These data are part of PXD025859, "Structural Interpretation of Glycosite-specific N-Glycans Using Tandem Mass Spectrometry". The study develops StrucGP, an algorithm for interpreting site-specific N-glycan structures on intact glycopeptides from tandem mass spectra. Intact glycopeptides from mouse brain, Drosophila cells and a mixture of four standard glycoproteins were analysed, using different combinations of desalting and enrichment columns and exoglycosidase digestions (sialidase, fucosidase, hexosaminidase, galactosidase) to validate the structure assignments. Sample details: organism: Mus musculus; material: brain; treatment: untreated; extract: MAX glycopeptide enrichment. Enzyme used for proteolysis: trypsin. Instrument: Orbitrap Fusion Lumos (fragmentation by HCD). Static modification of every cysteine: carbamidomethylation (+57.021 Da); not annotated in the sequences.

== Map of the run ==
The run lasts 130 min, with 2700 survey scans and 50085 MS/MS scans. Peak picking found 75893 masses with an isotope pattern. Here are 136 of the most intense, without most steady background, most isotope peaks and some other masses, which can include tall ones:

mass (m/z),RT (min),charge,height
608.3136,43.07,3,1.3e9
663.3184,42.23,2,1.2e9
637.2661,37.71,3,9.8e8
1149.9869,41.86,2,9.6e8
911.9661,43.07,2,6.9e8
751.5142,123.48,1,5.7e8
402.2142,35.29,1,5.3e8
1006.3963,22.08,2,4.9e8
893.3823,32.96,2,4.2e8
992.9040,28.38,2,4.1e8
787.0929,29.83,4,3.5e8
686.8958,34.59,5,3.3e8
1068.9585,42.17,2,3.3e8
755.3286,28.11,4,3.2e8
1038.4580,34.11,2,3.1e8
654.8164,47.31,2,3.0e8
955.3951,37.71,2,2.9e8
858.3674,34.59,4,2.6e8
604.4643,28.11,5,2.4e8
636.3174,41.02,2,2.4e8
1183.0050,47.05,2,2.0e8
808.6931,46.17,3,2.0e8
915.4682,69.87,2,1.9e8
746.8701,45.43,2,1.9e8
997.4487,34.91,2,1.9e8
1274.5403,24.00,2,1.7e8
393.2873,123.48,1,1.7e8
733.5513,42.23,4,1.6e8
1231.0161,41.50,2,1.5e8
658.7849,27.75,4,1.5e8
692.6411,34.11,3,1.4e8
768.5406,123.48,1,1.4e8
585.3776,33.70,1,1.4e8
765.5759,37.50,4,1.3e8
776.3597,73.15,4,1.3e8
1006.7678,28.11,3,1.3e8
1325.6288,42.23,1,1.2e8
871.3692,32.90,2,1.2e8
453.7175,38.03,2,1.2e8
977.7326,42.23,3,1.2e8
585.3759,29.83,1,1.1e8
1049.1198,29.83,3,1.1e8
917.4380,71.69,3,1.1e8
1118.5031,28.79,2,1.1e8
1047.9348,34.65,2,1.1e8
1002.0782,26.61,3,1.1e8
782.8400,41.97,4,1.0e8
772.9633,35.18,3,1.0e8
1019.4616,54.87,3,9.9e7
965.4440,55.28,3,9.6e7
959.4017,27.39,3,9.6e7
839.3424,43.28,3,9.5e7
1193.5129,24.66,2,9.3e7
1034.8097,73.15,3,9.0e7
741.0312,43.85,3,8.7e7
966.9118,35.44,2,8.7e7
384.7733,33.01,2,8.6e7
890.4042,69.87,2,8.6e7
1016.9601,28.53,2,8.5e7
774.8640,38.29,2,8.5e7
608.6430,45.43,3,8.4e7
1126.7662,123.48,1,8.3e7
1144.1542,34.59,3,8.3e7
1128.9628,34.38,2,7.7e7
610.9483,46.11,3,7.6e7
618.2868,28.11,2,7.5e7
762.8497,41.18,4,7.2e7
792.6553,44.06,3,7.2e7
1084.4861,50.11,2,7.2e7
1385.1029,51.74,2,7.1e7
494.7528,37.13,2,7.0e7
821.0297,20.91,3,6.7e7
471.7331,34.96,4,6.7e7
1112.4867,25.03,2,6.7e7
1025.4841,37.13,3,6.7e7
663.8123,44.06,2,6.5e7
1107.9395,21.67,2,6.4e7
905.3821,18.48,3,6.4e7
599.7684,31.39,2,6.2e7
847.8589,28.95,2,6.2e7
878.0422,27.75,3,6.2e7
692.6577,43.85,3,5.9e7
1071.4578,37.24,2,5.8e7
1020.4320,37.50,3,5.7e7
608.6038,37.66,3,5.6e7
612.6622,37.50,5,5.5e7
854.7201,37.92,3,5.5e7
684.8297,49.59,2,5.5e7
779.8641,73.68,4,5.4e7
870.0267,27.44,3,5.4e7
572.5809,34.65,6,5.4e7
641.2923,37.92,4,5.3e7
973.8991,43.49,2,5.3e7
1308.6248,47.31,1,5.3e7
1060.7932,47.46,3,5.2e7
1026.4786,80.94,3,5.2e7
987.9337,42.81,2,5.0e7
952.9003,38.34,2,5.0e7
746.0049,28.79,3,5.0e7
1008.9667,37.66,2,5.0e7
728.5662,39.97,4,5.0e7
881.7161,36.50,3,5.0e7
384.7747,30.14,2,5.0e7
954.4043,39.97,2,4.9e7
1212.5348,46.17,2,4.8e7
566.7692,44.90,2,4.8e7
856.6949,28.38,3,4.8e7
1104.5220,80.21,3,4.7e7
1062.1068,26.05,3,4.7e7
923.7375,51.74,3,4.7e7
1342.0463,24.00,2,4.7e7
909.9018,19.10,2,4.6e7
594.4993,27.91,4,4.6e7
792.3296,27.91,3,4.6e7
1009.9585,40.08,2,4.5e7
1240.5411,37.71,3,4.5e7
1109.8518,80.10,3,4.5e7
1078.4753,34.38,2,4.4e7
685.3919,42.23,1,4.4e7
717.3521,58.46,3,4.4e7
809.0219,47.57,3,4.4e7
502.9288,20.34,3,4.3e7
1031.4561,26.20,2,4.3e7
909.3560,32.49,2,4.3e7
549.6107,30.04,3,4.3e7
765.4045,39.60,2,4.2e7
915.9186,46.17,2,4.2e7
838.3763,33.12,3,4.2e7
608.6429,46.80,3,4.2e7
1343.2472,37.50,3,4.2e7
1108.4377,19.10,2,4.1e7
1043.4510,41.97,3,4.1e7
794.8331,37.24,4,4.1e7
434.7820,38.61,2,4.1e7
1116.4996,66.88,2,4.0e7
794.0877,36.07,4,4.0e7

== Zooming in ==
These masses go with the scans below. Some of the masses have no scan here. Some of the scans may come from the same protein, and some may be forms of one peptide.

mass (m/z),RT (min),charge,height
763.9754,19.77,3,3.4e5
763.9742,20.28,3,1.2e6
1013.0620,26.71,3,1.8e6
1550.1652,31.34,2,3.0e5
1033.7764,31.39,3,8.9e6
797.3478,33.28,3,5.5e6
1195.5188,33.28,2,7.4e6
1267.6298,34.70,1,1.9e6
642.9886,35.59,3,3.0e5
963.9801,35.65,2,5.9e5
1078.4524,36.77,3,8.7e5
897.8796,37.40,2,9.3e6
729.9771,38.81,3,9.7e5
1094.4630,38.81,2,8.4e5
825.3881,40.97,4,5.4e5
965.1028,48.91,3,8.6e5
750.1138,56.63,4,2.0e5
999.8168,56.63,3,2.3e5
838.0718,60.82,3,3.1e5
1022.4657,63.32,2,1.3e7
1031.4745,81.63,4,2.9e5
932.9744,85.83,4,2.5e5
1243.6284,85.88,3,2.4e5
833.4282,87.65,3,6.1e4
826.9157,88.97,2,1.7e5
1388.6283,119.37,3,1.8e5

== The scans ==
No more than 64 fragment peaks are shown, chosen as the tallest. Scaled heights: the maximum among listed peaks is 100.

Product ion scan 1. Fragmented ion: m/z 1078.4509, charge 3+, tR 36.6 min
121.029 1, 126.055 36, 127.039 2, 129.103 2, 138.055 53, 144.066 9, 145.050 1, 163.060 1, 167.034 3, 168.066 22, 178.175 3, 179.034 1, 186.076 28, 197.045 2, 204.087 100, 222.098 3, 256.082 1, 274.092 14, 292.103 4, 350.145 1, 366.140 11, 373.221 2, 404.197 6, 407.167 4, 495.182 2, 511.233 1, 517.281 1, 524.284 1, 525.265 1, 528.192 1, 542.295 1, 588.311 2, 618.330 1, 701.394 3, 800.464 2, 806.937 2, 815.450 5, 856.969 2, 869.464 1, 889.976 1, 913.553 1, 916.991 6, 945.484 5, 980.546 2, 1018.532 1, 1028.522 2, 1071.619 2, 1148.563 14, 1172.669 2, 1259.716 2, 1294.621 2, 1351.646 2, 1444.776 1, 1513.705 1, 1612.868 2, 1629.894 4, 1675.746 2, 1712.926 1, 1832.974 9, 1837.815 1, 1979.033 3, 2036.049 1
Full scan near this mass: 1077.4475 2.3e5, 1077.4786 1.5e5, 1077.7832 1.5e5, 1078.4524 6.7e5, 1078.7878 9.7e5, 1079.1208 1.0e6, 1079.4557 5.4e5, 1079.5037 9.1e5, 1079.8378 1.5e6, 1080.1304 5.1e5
Annotation: [(404.20, "y3 +PCK"), (517.28, "y4 +L"), (618.33, "y5 +T"), (542.30, "b6"), (129.10, "y1-H2O"), (524.28, "b6-H2O"), (525.27, "b6-NH3"), (138.06, "oxonium HexNAc fragment"), (144.07, "oxonium HexNAc fragment"), (168.07, "oxonium HexNAc-2H2O"), (186.08, "oxonium HexNAc-H2O"), (204.09, "oxonium HexNAc"), (274.09, "oxonium NeuAc-H2O"), (292.10, "oxonium NeuAc"), (366.14, "oxonium HexHexNAc"), (528.19, "oxonium Hex2HexNAc"), (945.48, "Y0"), (1148.56, "Y1"), (1294.62, "Y1+Fuc"), (1351.65, "Y2"), (1513.71, "Y3"), (1675.75, "Y4"), (1837.82, "Y5")]
Peptide call: GGNVTLPCK plus an N-glycan near 2288 Da; its composition is open 90%
Protein: Hyaluronan and proteoglycan link protein 1 (Hapln1, Q9QUP5)

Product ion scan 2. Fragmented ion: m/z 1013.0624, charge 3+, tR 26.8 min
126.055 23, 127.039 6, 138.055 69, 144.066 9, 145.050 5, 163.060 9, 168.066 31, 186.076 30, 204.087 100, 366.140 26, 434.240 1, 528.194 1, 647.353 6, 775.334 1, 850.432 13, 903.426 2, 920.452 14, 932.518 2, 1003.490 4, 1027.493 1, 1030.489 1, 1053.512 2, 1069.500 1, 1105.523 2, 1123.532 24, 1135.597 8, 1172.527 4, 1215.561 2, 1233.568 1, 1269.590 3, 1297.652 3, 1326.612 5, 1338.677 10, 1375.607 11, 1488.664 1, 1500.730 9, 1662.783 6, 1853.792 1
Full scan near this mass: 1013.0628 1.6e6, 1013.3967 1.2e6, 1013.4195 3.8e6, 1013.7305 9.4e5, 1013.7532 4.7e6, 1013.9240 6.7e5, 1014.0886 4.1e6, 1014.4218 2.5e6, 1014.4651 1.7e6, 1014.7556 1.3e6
Annotation: none made
Peptide call: unassigned

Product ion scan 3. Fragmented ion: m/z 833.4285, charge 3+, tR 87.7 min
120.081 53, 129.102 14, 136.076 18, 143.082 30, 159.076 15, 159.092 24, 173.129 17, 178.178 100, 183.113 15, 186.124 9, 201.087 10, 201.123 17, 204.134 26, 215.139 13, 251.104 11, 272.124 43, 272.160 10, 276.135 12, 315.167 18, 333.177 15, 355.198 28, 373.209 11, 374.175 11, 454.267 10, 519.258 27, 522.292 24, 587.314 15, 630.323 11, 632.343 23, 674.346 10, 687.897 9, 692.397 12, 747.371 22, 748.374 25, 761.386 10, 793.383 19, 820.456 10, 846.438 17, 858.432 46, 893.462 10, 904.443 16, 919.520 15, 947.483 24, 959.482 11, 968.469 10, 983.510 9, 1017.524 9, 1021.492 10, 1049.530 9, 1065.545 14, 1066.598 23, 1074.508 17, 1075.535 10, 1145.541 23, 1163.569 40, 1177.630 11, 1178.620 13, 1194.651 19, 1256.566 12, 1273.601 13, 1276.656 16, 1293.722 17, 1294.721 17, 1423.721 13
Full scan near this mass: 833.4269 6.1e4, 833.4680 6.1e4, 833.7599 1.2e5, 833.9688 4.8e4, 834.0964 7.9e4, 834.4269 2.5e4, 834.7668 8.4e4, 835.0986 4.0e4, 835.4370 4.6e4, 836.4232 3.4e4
Annotation: [(204.13, "y2 +GK"), (333.18, "y3 +E"), (519.26, "y4 +W"), (632.34, "y5 +L"), (747.37, "y6 +D"), (1075.54, "y9 +QTV"), (143.08, "b2 +AA"), (272.12, "b3 +E"), (846.44, "b8"), (1163.57, "b11 +TTD"), (1276.66, "b12 +I"), (1423.72, "b13 +F"), (129.10, "y1-H2O"), (186.12, "y2-H2O"), (315.17, "y3-H2O"), (630.32, "b12-NH3^2+"), (120.08, "Imm-F"), (136.08, "Imm-Y"), (159.09, "Imm-W")]
Peptide call: AAEVYGVRTTDIFQTVDLWEGK 99%
Protein: Transgelin-3 (Tagln3, Q9R1Q8)

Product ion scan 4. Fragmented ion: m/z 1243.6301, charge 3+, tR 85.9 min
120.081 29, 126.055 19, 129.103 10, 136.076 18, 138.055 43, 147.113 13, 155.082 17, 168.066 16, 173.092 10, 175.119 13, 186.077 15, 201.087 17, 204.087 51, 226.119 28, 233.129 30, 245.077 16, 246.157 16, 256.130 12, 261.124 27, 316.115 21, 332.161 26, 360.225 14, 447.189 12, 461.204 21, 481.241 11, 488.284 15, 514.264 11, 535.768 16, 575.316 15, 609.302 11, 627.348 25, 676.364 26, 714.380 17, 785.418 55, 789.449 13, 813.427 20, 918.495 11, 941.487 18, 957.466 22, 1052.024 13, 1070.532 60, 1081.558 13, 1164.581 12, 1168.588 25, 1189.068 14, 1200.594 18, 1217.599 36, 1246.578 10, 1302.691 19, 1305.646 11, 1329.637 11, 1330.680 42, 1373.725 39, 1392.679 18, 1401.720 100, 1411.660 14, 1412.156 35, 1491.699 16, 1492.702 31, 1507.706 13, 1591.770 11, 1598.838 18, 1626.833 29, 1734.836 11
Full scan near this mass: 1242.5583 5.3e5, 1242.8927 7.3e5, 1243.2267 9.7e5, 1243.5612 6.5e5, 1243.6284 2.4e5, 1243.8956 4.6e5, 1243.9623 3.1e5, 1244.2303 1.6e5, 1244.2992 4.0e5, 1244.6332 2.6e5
Annotation: [(147.11, "y1 +K"), (360.23, "y3 +NV"), (488.28, "y4 +Q"), (575.32, "y5 +S"), (676.36, "y6 +T"), (789.45, "y7 +I"), (918.50, "y8 +E"), (1081.56, "y9 +Y"), (1168.59, "y10 +S"), (1305.65, "y11 +H"), (1392.68, "y12 +S"), (1507.71, "y13 +D"), (1734.84, "y15 +NL"), (1052.02, "y19^2+"), (1164.58, "y22^2+ +PGA"), (514.26, "b4"), (627.35, "b5 +I"), (813.43, "b6 +W"), (941.49, "b7 +Q"), (1070.53, "b8 +E"), (535.77, "b8^2+"), (1217.60, "b9 +F"), (609.30, "b9^2+"), (1330.68, "b10 +L"), (1401.72, "b11 +A"), (1626.83, "b14 +PGA"), (129.10, "y1-H2O"), (120.08, "b2-NH3^2+"), (1302.69, "a10"), (1373.73, "a11"), (1598.84, "a14"), (155.08, "int(PG)"), (226.12, "int(APG)"), (256.13, "int(APS)"), (481.24, "int(PGAPSA)"), (136.08, "Imm-Y")]
Peptide call: RVEEIWQEFLAPGAPSAINLDSHSYEITSQNVK 99%
Protein: Regulator of G-protein signaling 6 (Rgs6, Q9Z2H2)
Looks chimeric with: AEDEPYAEPYADYGGLQEHVYEEIGDAPELEAR [z=3] - y1 175.12, b2 201.09, y2 246.16, b3 316.12, y6 714.38, y7 785.42, y9 957.47, y13 1491.70

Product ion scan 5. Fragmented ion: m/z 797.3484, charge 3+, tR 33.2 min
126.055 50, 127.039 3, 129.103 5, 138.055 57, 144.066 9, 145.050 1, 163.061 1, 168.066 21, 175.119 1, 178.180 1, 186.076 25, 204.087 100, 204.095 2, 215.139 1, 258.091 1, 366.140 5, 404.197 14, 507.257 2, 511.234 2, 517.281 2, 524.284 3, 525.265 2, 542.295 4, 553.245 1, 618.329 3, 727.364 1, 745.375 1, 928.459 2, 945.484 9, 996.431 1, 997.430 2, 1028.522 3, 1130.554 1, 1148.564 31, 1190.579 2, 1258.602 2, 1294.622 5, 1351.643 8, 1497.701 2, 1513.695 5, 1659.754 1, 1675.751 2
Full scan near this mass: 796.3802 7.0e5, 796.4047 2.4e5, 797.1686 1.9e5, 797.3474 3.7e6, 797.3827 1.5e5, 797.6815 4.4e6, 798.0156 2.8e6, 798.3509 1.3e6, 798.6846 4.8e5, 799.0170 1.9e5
Annotation: [(404.20, "y3 +PCK"), (517.28, "y4 +L"), (618.33, "y5 +T"), (542.30, "b6"), (129.10, "y1-H2O"), (524.28, "b6-H2O"), (525.27, "b6-NH3"), (138.06, "oxonium HexNAc fragment"), (144.07, "oxonium HexNAc fragment"), (168.07, "oxonium HexNAc-2H2O"), (186.08, "oxonium HexNAc-H2O"), (204.09, "oxonium HexNAc"), (366.14, "oxonium HexHexNAc"), (945.48, "Y0"), (1148.56, "Y1"), (1294.62, "Y1+Fuc"), (1351.64, "Y2"), (1497.70, "Y2+Fuc"), (1513.70, "Y3"), (1675.75, "Y4"), (215.14, "int(TL)"), (258.09, "int(PC)")]
Peptide call: GGN(+1444.53)VTLPCK 90%
Protein: Hyaluronan and proteoglycan link protein 1 (Hapln1, Q9QUP5)

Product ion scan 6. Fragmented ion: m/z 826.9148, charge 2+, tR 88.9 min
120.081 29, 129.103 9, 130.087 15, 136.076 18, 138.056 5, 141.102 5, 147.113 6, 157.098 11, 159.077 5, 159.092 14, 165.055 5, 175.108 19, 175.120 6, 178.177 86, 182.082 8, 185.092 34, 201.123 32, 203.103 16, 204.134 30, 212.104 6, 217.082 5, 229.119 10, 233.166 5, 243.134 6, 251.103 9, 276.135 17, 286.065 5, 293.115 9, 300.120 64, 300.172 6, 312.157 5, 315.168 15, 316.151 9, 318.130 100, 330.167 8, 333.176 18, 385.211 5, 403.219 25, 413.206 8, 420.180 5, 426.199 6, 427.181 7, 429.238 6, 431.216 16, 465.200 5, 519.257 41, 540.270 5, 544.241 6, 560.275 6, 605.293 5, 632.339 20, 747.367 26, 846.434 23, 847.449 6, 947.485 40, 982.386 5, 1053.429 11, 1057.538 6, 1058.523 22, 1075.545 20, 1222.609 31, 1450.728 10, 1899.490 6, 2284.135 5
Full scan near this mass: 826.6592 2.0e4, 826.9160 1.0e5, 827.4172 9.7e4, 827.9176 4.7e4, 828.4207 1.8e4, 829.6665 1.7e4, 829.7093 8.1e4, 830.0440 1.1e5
Against scan 3, the neutral mass is about 845.45 Da lighter. Recurring here: scan 3's y2, y3, y4, y5, y6 and y9. Shifted by that mass: scan 3's b12 to 431.22 (b4 here).
Annotation: [(147.11, "y1 +K"), (204.13, "y2 +G"), (333.18, "y3 +E"), (519.26, "y4 +W"), (632.34, "y5 +L"), (747.37, "y6 +D"), (846.43, "y7 +V"), (947.49, "y8 +T"), (1075.55, "y9 +Q"), (1222.61, "y10 +F"), (1450.73, "y12 +DI"), (203.10, "b2 +TT"), (318.13, "b3 +D"), (431.22, "b4 +I"), (129.10, "y1-H2O"), (130.09, "y1-NH3"), (315.17, "y3-H2O"), (316.15, "y3-NH3"), (1057.54, "y9-H2O"), (1058.52, "y9-NH3"), (185.09, "b2-H2O"), (300.12, "b3-H2O"), (413.21, "b4-H2O"), (560.28, "b5-H2O"), (175.11, "a2"), (403.22, "a4"), (201.12, "int(TV)"), (217.08, "int(TD)"), (229.12, "int(DI)"), (276.14, "int(FQ)"), (300.17, "int(LW)"), (312.16, "int(TDI-H2O)"), (330.17, "int(TDI)"), (429.24, "int(TVDL)"), (544.24, "int(DLWE)"), (120.08, "Imm-F"), (159.09, "Imm-W")]
Peptide call: TTDIFQTVDLWEGK 99%
Protein: Transgelin-3 (Tagln3, Q9R1Q8) (or a close relative)

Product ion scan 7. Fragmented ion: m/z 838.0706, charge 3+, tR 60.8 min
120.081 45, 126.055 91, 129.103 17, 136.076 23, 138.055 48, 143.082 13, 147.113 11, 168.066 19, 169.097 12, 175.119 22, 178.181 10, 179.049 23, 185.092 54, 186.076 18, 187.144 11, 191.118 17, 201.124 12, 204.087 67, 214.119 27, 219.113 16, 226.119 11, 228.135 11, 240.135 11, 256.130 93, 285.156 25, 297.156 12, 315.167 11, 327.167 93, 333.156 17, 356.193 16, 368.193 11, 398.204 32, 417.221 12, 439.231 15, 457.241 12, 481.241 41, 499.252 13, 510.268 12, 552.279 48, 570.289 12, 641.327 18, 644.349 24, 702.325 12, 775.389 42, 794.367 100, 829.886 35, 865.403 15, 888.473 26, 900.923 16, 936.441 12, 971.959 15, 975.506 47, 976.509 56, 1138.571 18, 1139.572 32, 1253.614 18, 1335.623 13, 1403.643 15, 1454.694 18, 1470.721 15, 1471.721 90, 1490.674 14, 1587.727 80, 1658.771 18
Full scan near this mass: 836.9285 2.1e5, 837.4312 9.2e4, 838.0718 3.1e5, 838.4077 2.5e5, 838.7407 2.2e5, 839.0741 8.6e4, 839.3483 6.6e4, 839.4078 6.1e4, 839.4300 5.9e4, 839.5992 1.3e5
Annotation: [(147.11, "y1 +K"), (1403.64, "y14"), (702.33, "y14^2+"), (1490.67, "y15 +S"), (1587.73, "y16 +P"), (794.37, "y16^2+"), (1658.77, "y17 +A"), (829.89, "y17^2+"), (865.40, "y18^2+ +A"), (900.92, "y19^2+ +A"), (936.44, "y20^2+ +A"), (971.96, "y21^2+ +A"), (185.09, "b2 +(+42.01)-AA"), (256.13, "b3 +A"), (327.17, "b4 +A"), (398.20, "b5 +A"), (499.25, "b6 +T"), (570.29, "b7 +A"), (641.33, "b8 +A"), (129.10, "y1-H2O"), (481.24, "b6-H2O"), (552.28, "b7-H2O"), (228.14, "a3"), (143.08, "int(AA)"), (169.10, "int(AP)"), (214.12, "int(AAA)"), (240.14, "int(AAP)"), (285.16, "int(AAAA)"), (315.17, "int(AAAT)")]
Peptide call: (+42.01)-AAAAATAAAAAAPSGGGGGGEEERLEEK 99%
Protein: Isoform B of Methyl-CpG-binding protein 2 (Mecp2, Q9Z2D6-2) (or a close relative)

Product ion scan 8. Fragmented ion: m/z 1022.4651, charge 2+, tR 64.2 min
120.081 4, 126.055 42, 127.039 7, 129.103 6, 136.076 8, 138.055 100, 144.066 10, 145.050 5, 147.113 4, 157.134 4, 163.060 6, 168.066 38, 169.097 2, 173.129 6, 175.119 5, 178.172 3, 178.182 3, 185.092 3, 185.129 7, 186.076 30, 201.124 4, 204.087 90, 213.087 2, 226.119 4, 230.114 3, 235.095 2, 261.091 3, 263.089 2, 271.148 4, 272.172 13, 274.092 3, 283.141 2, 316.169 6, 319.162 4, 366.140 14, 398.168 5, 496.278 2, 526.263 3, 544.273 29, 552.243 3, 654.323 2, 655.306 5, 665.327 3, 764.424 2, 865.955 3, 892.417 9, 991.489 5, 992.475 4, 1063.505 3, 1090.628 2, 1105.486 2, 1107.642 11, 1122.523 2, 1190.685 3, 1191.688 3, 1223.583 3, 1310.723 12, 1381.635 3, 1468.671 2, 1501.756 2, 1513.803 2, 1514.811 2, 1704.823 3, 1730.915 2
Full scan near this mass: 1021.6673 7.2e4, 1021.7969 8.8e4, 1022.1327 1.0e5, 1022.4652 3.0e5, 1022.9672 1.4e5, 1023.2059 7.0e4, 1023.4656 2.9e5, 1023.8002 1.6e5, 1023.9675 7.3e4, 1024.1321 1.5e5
Annotation: [(147.11, "y1 +K"), (319.16, "y3 +GD"), (544.27, "y5 +PQ"), (892.42, "y8 +GYQ"), (991.49, "y9 +V"), (1122.52, "y10 +M"), (1223.58, "y11 +T"), (1381.64, "y13 +GT"), (1468.67, "y14 +S"), (185.13, "b2 +AL"), (316.17, "b3 +M"), (129.10, "y1-H2O"), (526.26, "y5-H2O"), (654.32, "y6-H2O"), (655.31, "y6-NH3"), (157.13, "a2"), (136.08, "Imm-Y")]
Peptide call: ALMMESGTTMVGYQPQGDK 99%
Protein: Glutamate decarboxylase 1 (Gad1, P48318)

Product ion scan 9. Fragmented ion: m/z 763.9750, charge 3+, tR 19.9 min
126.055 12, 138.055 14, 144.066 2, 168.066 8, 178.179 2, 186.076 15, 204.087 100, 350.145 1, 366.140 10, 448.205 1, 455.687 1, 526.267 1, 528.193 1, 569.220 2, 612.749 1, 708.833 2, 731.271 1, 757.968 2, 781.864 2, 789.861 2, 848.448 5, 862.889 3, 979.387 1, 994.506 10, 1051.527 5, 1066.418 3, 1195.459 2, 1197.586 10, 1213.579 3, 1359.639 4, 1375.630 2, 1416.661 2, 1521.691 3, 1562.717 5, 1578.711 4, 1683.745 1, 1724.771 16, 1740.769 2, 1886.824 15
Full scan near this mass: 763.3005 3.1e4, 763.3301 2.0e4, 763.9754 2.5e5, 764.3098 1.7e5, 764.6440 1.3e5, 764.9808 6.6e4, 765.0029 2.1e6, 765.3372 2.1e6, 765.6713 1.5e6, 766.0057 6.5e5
Annotation: [(979.39, "y9"), (757.97, "parent-H2O^3+")]
Peptide call: RSSSGSTDSEESTDSEEEDGAK 60%; HQSEQGNQGQESDSEAEGEDK isolated at M+1 15%
The fragments do not clearly separate these candidates.
Protein: Serine/threonine-protein phosphatase 6 regulatory subunit 3 (Ppp6r3, Q922D4), if the peptide is right

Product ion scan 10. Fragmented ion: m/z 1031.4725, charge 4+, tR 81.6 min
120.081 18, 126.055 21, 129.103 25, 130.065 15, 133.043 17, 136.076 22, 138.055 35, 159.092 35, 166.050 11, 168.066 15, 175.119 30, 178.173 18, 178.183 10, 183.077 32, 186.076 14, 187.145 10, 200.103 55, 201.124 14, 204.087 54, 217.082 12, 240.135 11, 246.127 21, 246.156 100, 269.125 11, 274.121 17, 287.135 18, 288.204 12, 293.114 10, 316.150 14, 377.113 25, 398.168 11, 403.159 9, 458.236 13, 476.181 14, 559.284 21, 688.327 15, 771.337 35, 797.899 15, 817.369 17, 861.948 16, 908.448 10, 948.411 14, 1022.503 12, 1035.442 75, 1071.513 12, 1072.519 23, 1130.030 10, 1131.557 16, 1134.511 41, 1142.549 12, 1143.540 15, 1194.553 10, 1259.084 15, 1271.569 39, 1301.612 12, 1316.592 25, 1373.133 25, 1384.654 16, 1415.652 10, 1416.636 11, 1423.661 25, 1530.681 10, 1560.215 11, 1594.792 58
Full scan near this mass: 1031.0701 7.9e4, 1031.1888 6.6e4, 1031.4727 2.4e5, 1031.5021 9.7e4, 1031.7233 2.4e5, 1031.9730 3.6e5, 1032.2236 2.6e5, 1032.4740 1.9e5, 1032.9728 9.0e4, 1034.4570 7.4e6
Annotation: [(175.12, "y1 +R"), (246.16, "y2 +A"), (458.24, "y4 +PD"), (559.28, "y5 +T"), (688.33, "y6 +E"), (817.37, "y7 +E"), (948.41, "y8 +M"), (1035.44, "y9 +S"), (1134.51, "y10 +V"), (1271.57, "y11 +H"), (1384.65, "y12 +L"), (1594.79, "y14 +PL"), (797.90, "y14^2+"), (861.95, "y15^2+ +K"), (1072.52, "y18^2+ +YEE"), (1130.03, "y19^2+ +D"), (1194.55, "y20^2+ +E"), (1259.08, "y21^2+ +E"), (1316.59, "y22^2+ +D"), (1373.13, "y23^2+ +L"), (1423.66, "y24^2+ +T"), (1560.22, "y26^2+ +SW"), (200.10, "b2 +AQ"), (287.14, "b3 +S"), (183.08, "b2-NH3"), (269.13, "b3-H2O"), (398.17, "b4-H2O"), (201.12, "int(LS)"), (217.08, "int(SE)"), (246.13, "int(CL-CO)"), (274.12, "int(CL)"), (293.11, "int(YE)"), (316.15, "int(LSD)"), (377.11, "int(SEC)"), (476.18, "int(CLSD)"), (133.04, "Imm-C(cam)"), (136.08, "Imm-Y"), (159.09, "Imm-W")]
Peptide call: AQSECLSDLSWTLDEEDYEEKPLLHVSMEETPDAR 99%
Protein: Capping protein inhibiting regulator of actin like (Cracdl, E9Q3M9)

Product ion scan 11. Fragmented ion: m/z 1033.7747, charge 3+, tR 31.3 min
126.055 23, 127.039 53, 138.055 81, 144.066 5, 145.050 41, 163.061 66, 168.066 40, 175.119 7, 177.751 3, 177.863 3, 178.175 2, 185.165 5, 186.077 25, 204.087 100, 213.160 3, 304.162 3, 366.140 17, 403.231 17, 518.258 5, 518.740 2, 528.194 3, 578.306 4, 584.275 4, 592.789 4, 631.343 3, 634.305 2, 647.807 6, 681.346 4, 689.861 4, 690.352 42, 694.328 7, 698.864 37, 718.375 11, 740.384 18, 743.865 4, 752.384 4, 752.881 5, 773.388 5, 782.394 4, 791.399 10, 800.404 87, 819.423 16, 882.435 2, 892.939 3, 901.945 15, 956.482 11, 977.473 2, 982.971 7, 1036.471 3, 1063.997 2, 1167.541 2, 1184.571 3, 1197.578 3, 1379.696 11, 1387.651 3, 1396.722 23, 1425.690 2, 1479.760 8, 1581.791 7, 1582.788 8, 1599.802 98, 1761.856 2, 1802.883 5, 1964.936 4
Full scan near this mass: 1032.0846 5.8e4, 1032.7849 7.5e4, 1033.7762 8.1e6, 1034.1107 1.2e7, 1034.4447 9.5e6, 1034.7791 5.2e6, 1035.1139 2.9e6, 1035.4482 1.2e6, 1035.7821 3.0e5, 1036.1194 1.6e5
Annotation: [(175.12, "y1 +R"), (1184.57, "y9"), (592.79, "y9^2+"), (213.16, "b2 +LV"), (1167.54, "y9-NH3"), (584.28, "y9-NH3^2+"), (782.39, "b7-NH3"), (185.17, "a2"), (138.06, "oxonium HexNAc fragment"), (144.07, "oxonium HexNAc fragment"), (168.07, "oxonium HexNAc-2H2O"), (186.08, "oxonium HexNAc-H2O"), (204.09, "oxonium HexNAc"), (366.14, "oxonium HexHexNAc"), (528.19, "oxonium Hex2HexNAc"), (698.86, "Y0^2+"), (800.40, "Y1^2+"), (901.95, "Y2^2+"), (982.97, "Y3^2+"), (1064.00, "Y4^2+"), (1396.72, "Y0"), (1599.80, "Y1"), (1802.88, "Y2"), (1964.94, "Y3")]
Peptide call: LVNQCALEFFR, glycosylated (about 1703 Da of glycan, composition uncertain) 90%
Protein: NADH dehydrogenase [ubiquinone] 1 alpha subcomplex subunit 8 (NDUFA8, P42029, Bos taurus)

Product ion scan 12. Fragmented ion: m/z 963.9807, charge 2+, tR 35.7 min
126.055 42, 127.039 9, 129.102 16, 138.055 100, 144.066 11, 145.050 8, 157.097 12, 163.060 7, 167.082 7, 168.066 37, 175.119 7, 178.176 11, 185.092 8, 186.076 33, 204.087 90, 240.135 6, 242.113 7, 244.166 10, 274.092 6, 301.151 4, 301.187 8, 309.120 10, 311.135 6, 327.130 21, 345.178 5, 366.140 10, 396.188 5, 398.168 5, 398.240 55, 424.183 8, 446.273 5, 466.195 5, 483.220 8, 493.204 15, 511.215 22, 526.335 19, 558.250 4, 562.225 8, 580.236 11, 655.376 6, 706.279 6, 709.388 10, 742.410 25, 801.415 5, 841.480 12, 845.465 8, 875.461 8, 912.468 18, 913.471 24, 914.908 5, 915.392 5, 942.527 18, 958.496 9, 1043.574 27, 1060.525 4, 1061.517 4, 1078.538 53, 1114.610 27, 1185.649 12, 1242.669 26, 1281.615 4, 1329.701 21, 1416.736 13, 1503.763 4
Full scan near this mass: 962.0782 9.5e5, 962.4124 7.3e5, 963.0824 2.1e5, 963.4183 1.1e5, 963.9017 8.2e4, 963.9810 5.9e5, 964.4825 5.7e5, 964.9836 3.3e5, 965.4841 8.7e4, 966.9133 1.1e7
Annotation: [(244.17, "y2 +PK"), (301.19, "y3 +G"), (398.24, "y4 +P"), (526.34, "y5 +K"), (655.38, "y6 +E"), (742.41, "y7 +S"), (841.48, "y8 +V"), (942.53, "y9 +T"), (1043.57, "y10 +T"), (1114.61, "y11 +A"), (1185.65, "y12 +A"), (1242.67, "y13 +G"), (1329.70, "y14 +S"), (1416.74, "y15 +S"), (1503.76, "y16 +S"), (327.13, "b4"), (424.18, "b5 +P"), (511.22, "b6 +S"), (129.10, "y1-H2O"), (309.12, "b4-H2O"), (493.20, "b6-H2O"), (580.24, "b7-H2O"), (242.11, "a3"), (396.19, "a5"), (483.22, "a6"), (301.15, "int(GAAT)"), (345.18, "int(SEK)")]
Peptide call: (-17.03)-QASGPSSSGAATTVSEKPGPK 99%
Protein: CAP-Gly domain-containing linker protein 2 (Clip2, Q9Z0H8)

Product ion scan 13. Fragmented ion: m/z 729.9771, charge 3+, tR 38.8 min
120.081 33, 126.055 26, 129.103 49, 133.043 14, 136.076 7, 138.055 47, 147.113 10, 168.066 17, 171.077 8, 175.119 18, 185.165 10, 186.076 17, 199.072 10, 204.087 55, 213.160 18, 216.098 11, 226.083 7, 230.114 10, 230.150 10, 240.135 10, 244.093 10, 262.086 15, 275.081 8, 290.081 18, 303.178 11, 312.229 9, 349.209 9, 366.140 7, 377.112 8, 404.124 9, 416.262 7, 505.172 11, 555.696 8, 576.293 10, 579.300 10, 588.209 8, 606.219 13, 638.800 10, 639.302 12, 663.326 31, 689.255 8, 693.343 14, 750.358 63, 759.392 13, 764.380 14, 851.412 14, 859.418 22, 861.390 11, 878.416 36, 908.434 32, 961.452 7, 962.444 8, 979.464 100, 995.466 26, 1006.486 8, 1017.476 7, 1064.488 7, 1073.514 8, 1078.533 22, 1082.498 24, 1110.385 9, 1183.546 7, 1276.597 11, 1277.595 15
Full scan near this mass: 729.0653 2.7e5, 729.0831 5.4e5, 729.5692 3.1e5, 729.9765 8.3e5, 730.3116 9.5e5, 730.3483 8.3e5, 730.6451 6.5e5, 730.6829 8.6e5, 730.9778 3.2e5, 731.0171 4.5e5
Annotation: [(175.12, "y1 +R"), (303.18, "y2 +Q"), (416.26, "y3 +I"), (576.29, "y4 +C"), (663.33, "y5 +S"), (750.36, "y6 +S"), (878.42, "y7 +Q"), (979.46, "y8 +T"), (1078.53, "y9 +V"), (290.08, "b2 +CE"), (377.11, "b3 +S"), (505.17, "b4 +Q"), (606.22, "b5 +T"), (1110.39, "b9"), (861.39, "y7-NH3"), (961.45, "y8-H2O"), (962.44, "y8-NH3"), (588.21, "b5-H2O"), (689.26, "b6-H2O"), (133.04, "a1"), (262.09, "a2"), (404.12, "int(CNE)")]
Peptide call: CESQTTCNEVTQSSCIQR 99%
Protein: Isoform 6 of Ankyrin-2 (Ank2, Q8C8R3-6)
Looks chimeric with: TKSENGLEFTSSGSANTETTK [z=3] - y1 147.11, b2 230.15, y3 349.21, y5 579.30, y6 693.34, y7 764.38, y8 851.41, b8 859.42, y9 908.43, y10 995.47, b9 1006.49, y11 1082.50, y12 1183.55

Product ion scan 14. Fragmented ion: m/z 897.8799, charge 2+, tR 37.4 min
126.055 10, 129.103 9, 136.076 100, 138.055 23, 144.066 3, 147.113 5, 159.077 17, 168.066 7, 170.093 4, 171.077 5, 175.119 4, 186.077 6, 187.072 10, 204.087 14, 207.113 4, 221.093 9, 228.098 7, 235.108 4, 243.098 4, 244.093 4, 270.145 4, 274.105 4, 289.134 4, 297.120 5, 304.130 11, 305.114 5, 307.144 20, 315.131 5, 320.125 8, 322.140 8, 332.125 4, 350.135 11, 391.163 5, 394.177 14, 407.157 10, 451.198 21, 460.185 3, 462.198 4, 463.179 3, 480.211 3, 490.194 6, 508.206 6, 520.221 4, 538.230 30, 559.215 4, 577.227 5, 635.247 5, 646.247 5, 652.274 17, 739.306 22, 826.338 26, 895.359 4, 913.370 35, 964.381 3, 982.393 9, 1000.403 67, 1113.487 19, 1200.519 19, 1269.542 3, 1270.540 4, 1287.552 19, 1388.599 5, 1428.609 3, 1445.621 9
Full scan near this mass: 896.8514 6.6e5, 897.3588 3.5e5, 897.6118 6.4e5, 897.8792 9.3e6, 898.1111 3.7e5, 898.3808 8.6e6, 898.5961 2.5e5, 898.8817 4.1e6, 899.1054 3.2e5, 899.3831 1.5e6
Annotation: [(147.11, "y1 +K"), (307.14, "y2 +C"), (394.18, "y3 +S"), (451.20, "y4 +G"), (538.23, "y5 +S"), (652.27, "y6 +N"), (739.31, "y7 +S"), (826.34, "y8 +S"), (913.37, "y9 +S"), (1000.40, "y10 +S"), (1113.49, "y11 +L"), (1200.52, "y12 +S"), (1287.55, "y13 +S"), (1388.60, "y14 +T"), (1445.62, "y15 +G"), (187.07, "b2 +DA"), (350.14, "b3 +Y"), (407.16, "b4 +G"), (508.21, "b5 +T"), (129.10, "y1-H2O"), (289.13, "y2-H2O"), (520.22, "y5-H2O"), (635.25, "y6-NH3"), (895.36, "y9-H2O"), (982.39, "y10-H2O"), (1269.54, "y13-H2O"), (332.13, "b3-H2O"), (490.19, "b5-H2O"), (577.23, "b6-H2O"), (159.08, "a2"), (322.14, "a3"), (480.21, "a5"), (207.11, "int(AY-CO)"), (221.09, "int(YG)"), (235.11, "int(AY)"), (136.08, "Imm-Y"), (1270.54, "y13-H2O 13C")]
Peptide call: DAYGTSSLSSSSNSGSCK 99%
Protein: Syntaphilin (Snph, Q80U23)

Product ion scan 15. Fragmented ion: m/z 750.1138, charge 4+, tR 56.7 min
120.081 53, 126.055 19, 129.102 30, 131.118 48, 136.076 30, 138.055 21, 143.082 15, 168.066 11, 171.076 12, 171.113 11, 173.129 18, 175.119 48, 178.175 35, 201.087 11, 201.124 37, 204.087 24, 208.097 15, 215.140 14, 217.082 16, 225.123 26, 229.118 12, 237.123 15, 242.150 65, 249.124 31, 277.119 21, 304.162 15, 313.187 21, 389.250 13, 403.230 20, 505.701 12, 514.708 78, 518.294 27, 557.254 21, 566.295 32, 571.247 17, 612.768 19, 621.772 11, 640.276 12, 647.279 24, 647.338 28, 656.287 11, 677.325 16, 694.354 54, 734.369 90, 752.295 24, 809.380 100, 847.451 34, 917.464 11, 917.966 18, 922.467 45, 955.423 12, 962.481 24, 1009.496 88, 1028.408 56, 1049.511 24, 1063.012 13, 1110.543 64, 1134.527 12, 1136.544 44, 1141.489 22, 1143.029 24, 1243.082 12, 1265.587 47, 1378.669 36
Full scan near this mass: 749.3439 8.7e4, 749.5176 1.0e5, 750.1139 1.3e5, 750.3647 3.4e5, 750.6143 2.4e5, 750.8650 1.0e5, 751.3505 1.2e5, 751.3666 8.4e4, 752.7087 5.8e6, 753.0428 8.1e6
Annotation: [(175.12, "y1 +R"), (389.25, "y3 +TI"), (518.29, "y4 +E"), (647.34, "y5 +E"), (734.37, "y6 +S"), (847.45, "y7 +L"), (962.48, "y8 +D"), (1049.51, "y9 +S"), (1136.54, "y10 +S"), (1265.59, "y11 +E"), (1378.67, "y12 +I"), (1063.01, "y19^2+"), (1143.03, "y20^2+ +C"), (1243.08, "y22^2+ +SL"), (242.15, "b2 +LQ"), (313.19, "b3 +A"), (225.12, "b2-NH3")]
Peptide call: LQAAESLCSAQHSHVIESSDLSEETIR 99%
Protein: CAP-Gly domain-containing linker protein 2 (Clip2, Q9Z0H8)

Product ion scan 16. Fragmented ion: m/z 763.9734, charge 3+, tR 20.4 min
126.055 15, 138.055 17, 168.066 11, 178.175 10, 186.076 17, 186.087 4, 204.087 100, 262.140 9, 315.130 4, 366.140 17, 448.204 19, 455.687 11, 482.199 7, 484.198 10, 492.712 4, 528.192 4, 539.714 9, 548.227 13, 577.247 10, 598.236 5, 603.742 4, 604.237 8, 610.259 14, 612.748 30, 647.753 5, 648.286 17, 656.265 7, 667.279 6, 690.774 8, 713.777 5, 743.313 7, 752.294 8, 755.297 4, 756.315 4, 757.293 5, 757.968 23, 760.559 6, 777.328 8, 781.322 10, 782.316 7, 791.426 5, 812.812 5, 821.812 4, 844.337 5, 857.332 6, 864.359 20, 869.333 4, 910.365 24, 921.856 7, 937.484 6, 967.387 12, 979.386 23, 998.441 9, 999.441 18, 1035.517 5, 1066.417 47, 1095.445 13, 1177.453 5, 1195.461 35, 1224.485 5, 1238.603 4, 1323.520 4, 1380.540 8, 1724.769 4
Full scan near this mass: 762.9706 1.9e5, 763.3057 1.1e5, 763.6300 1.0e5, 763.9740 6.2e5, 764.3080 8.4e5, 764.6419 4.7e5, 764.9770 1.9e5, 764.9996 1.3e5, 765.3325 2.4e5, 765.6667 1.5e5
Annotation: [(262.14, "y2 +DK"), (448.20, "y4 +GE"), (577.25, "y5 +E"), (648.29, "y6 +A"), (777.33, "y7 +E"), (864.36, "y8 +S"), (979.39, "y9 +D"), (1066.42, "y10 +S"), (1195.46, "y11 +E"), (598.24, "y11^2+"), (1323.52, "y12 +Q"), (1380.54, "y13 +G"), (690.77, "y13^2+"), (482.20, "b4"), (610.26, "b5 +Q"), (667.28, "b6 +G"), (781.32, "b7 +N"), (1177.45, "y11-H2O"), (603.74, "b11-NH3^2+"), (812.81, "b15-NH3^2+"), (757.97, "parent-NH3^3+"), (315.13, "int(EQG)")]
Peptide call: HQSEQGNQGQESDSEAEGEDK isolated at M+1 90%
Protein: SPARC-like protein 1 (Sparcl1, P70663)

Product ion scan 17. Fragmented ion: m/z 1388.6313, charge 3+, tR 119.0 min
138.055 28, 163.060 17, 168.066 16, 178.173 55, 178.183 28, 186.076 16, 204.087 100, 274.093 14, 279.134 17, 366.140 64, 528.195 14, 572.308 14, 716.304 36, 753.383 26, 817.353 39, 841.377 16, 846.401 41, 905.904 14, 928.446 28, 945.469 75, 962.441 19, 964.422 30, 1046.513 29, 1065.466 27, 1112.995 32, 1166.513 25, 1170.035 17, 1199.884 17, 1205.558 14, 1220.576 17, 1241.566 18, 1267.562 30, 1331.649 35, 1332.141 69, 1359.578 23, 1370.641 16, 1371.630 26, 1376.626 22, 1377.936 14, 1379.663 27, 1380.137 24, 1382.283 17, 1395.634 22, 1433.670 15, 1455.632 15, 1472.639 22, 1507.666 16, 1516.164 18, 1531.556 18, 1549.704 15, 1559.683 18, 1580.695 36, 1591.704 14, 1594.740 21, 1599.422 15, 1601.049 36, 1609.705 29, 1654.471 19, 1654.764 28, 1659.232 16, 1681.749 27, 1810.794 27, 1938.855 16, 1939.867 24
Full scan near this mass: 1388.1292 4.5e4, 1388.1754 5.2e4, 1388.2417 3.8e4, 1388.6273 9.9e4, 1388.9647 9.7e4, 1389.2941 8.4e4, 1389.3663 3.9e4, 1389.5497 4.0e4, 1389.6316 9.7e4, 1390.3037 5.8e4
Annotation: none made
Peptide call: not identified

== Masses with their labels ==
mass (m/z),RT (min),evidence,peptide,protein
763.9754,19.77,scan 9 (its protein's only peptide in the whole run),RSSSGSTDSEESTDSEEEDGAK (uncertain),"Ppp6r3, if the peptide is right (rests on one peptide)"
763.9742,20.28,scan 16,HQSEQGNQGQESDSEAEGEDK isolated at M+1,Sparcl1
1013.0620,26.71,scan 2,unlabelled,-
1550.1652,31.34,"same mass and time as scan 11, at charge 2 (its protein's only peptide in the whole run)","LVNQCALEFFR, glycosylated (about 1703 Da of glycan, composition uncertain)",NDUFA8 (rests on one peptide)
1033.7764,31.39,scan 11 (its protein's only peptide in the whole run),"LVNQCALEFFR with an N-glycan of about 1703 Da, composition not settled",NDUFA8 (rests on one peptide)
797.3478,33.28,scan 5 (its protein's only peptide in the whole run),GGN(+1444.53)VTLPCK,Hapln1 (rests on one peptide)
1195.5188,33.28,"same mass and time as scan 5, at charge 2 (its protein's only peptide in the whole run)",GGN(+1444.53)VTLPCK,Hapln1 (rests on one peptide)
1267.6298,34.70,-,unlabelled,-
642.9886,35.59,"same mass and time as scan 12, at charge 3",(-17.03)-QASGPSSSGAATTVSEKPGPK,Clip2
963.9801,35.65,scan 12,(-17.03)-QASGPSSSGAATTVSEKPGPK,Clip2
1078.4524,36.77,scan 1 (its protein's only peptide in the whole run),"GGNVTLPCK, glycosylated (about 2288 Da of glycan, composition uncertain)",Hapln1 (rests on one peptide)
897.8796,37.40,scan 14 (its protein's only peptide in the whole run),DAYGTSSLSSSSNSGSCK,Snph (rests on one peptide)
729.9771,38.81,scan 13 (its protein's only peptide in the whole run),CESQTTCNEVTQSSCIQR,Ank2 (rests on one peptide)
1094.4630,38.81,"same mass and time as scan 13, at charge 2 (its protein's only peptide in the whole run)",CESQTTCNEVTQSSCIQR,Ank2 (rests on one peptide)
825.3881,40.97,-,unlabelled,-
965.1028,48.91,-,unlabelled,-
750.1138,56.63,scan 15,LQAAESLCSAQHSHVIESSDLSEETIR,Clip2
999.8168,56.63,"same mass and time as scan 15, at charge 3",LQAAESLCSAQHSHVIESSDLSEETIR,Clip2
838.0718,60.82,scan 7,(+42.01)-AAAAATAAAAAAPSGGGGGGEEERLEEK,Mecp2 (or a close relative)
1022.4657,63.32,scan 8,ALMMESGTTMVGYQPQGDK,Gad1
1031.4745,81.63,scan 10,AQSECLSDLSWTLDEEDYEEKPLLHVSMEETPDAR,Cracdl
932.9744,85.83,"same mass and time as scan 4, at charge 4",RVEEIWQEFLAPGAPSAINLDSHSYEITSQNVK,Rgs6
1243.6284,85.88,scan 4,RVEEIWQEFLAPGAPSAINLDSHSYEITSQNVK,Rgs6
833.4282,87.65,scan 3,AAEVYGVRTTDIFQTVDLWEGK,Tagln3
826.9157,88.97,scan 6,TTDIFQTVDLWEGK,Tagln3 (or a close relative)
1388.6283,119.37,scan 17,unlabelled,-

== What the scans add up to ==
- Scans 3 and 6: 2 peptides of Transgelin-3 (Tagln3, Q9R1Q8). These scans cover residues 99-120 of its 199 residues. 1 of the peptides could also come from a close relative.
- Scans 12 and 15: 2 peptides of CAP-Gly domain-containing linker protein 2 (Clip2, Q9Z0H8). These scans cover residues 48-68 and 795-821 of its 1047 residues.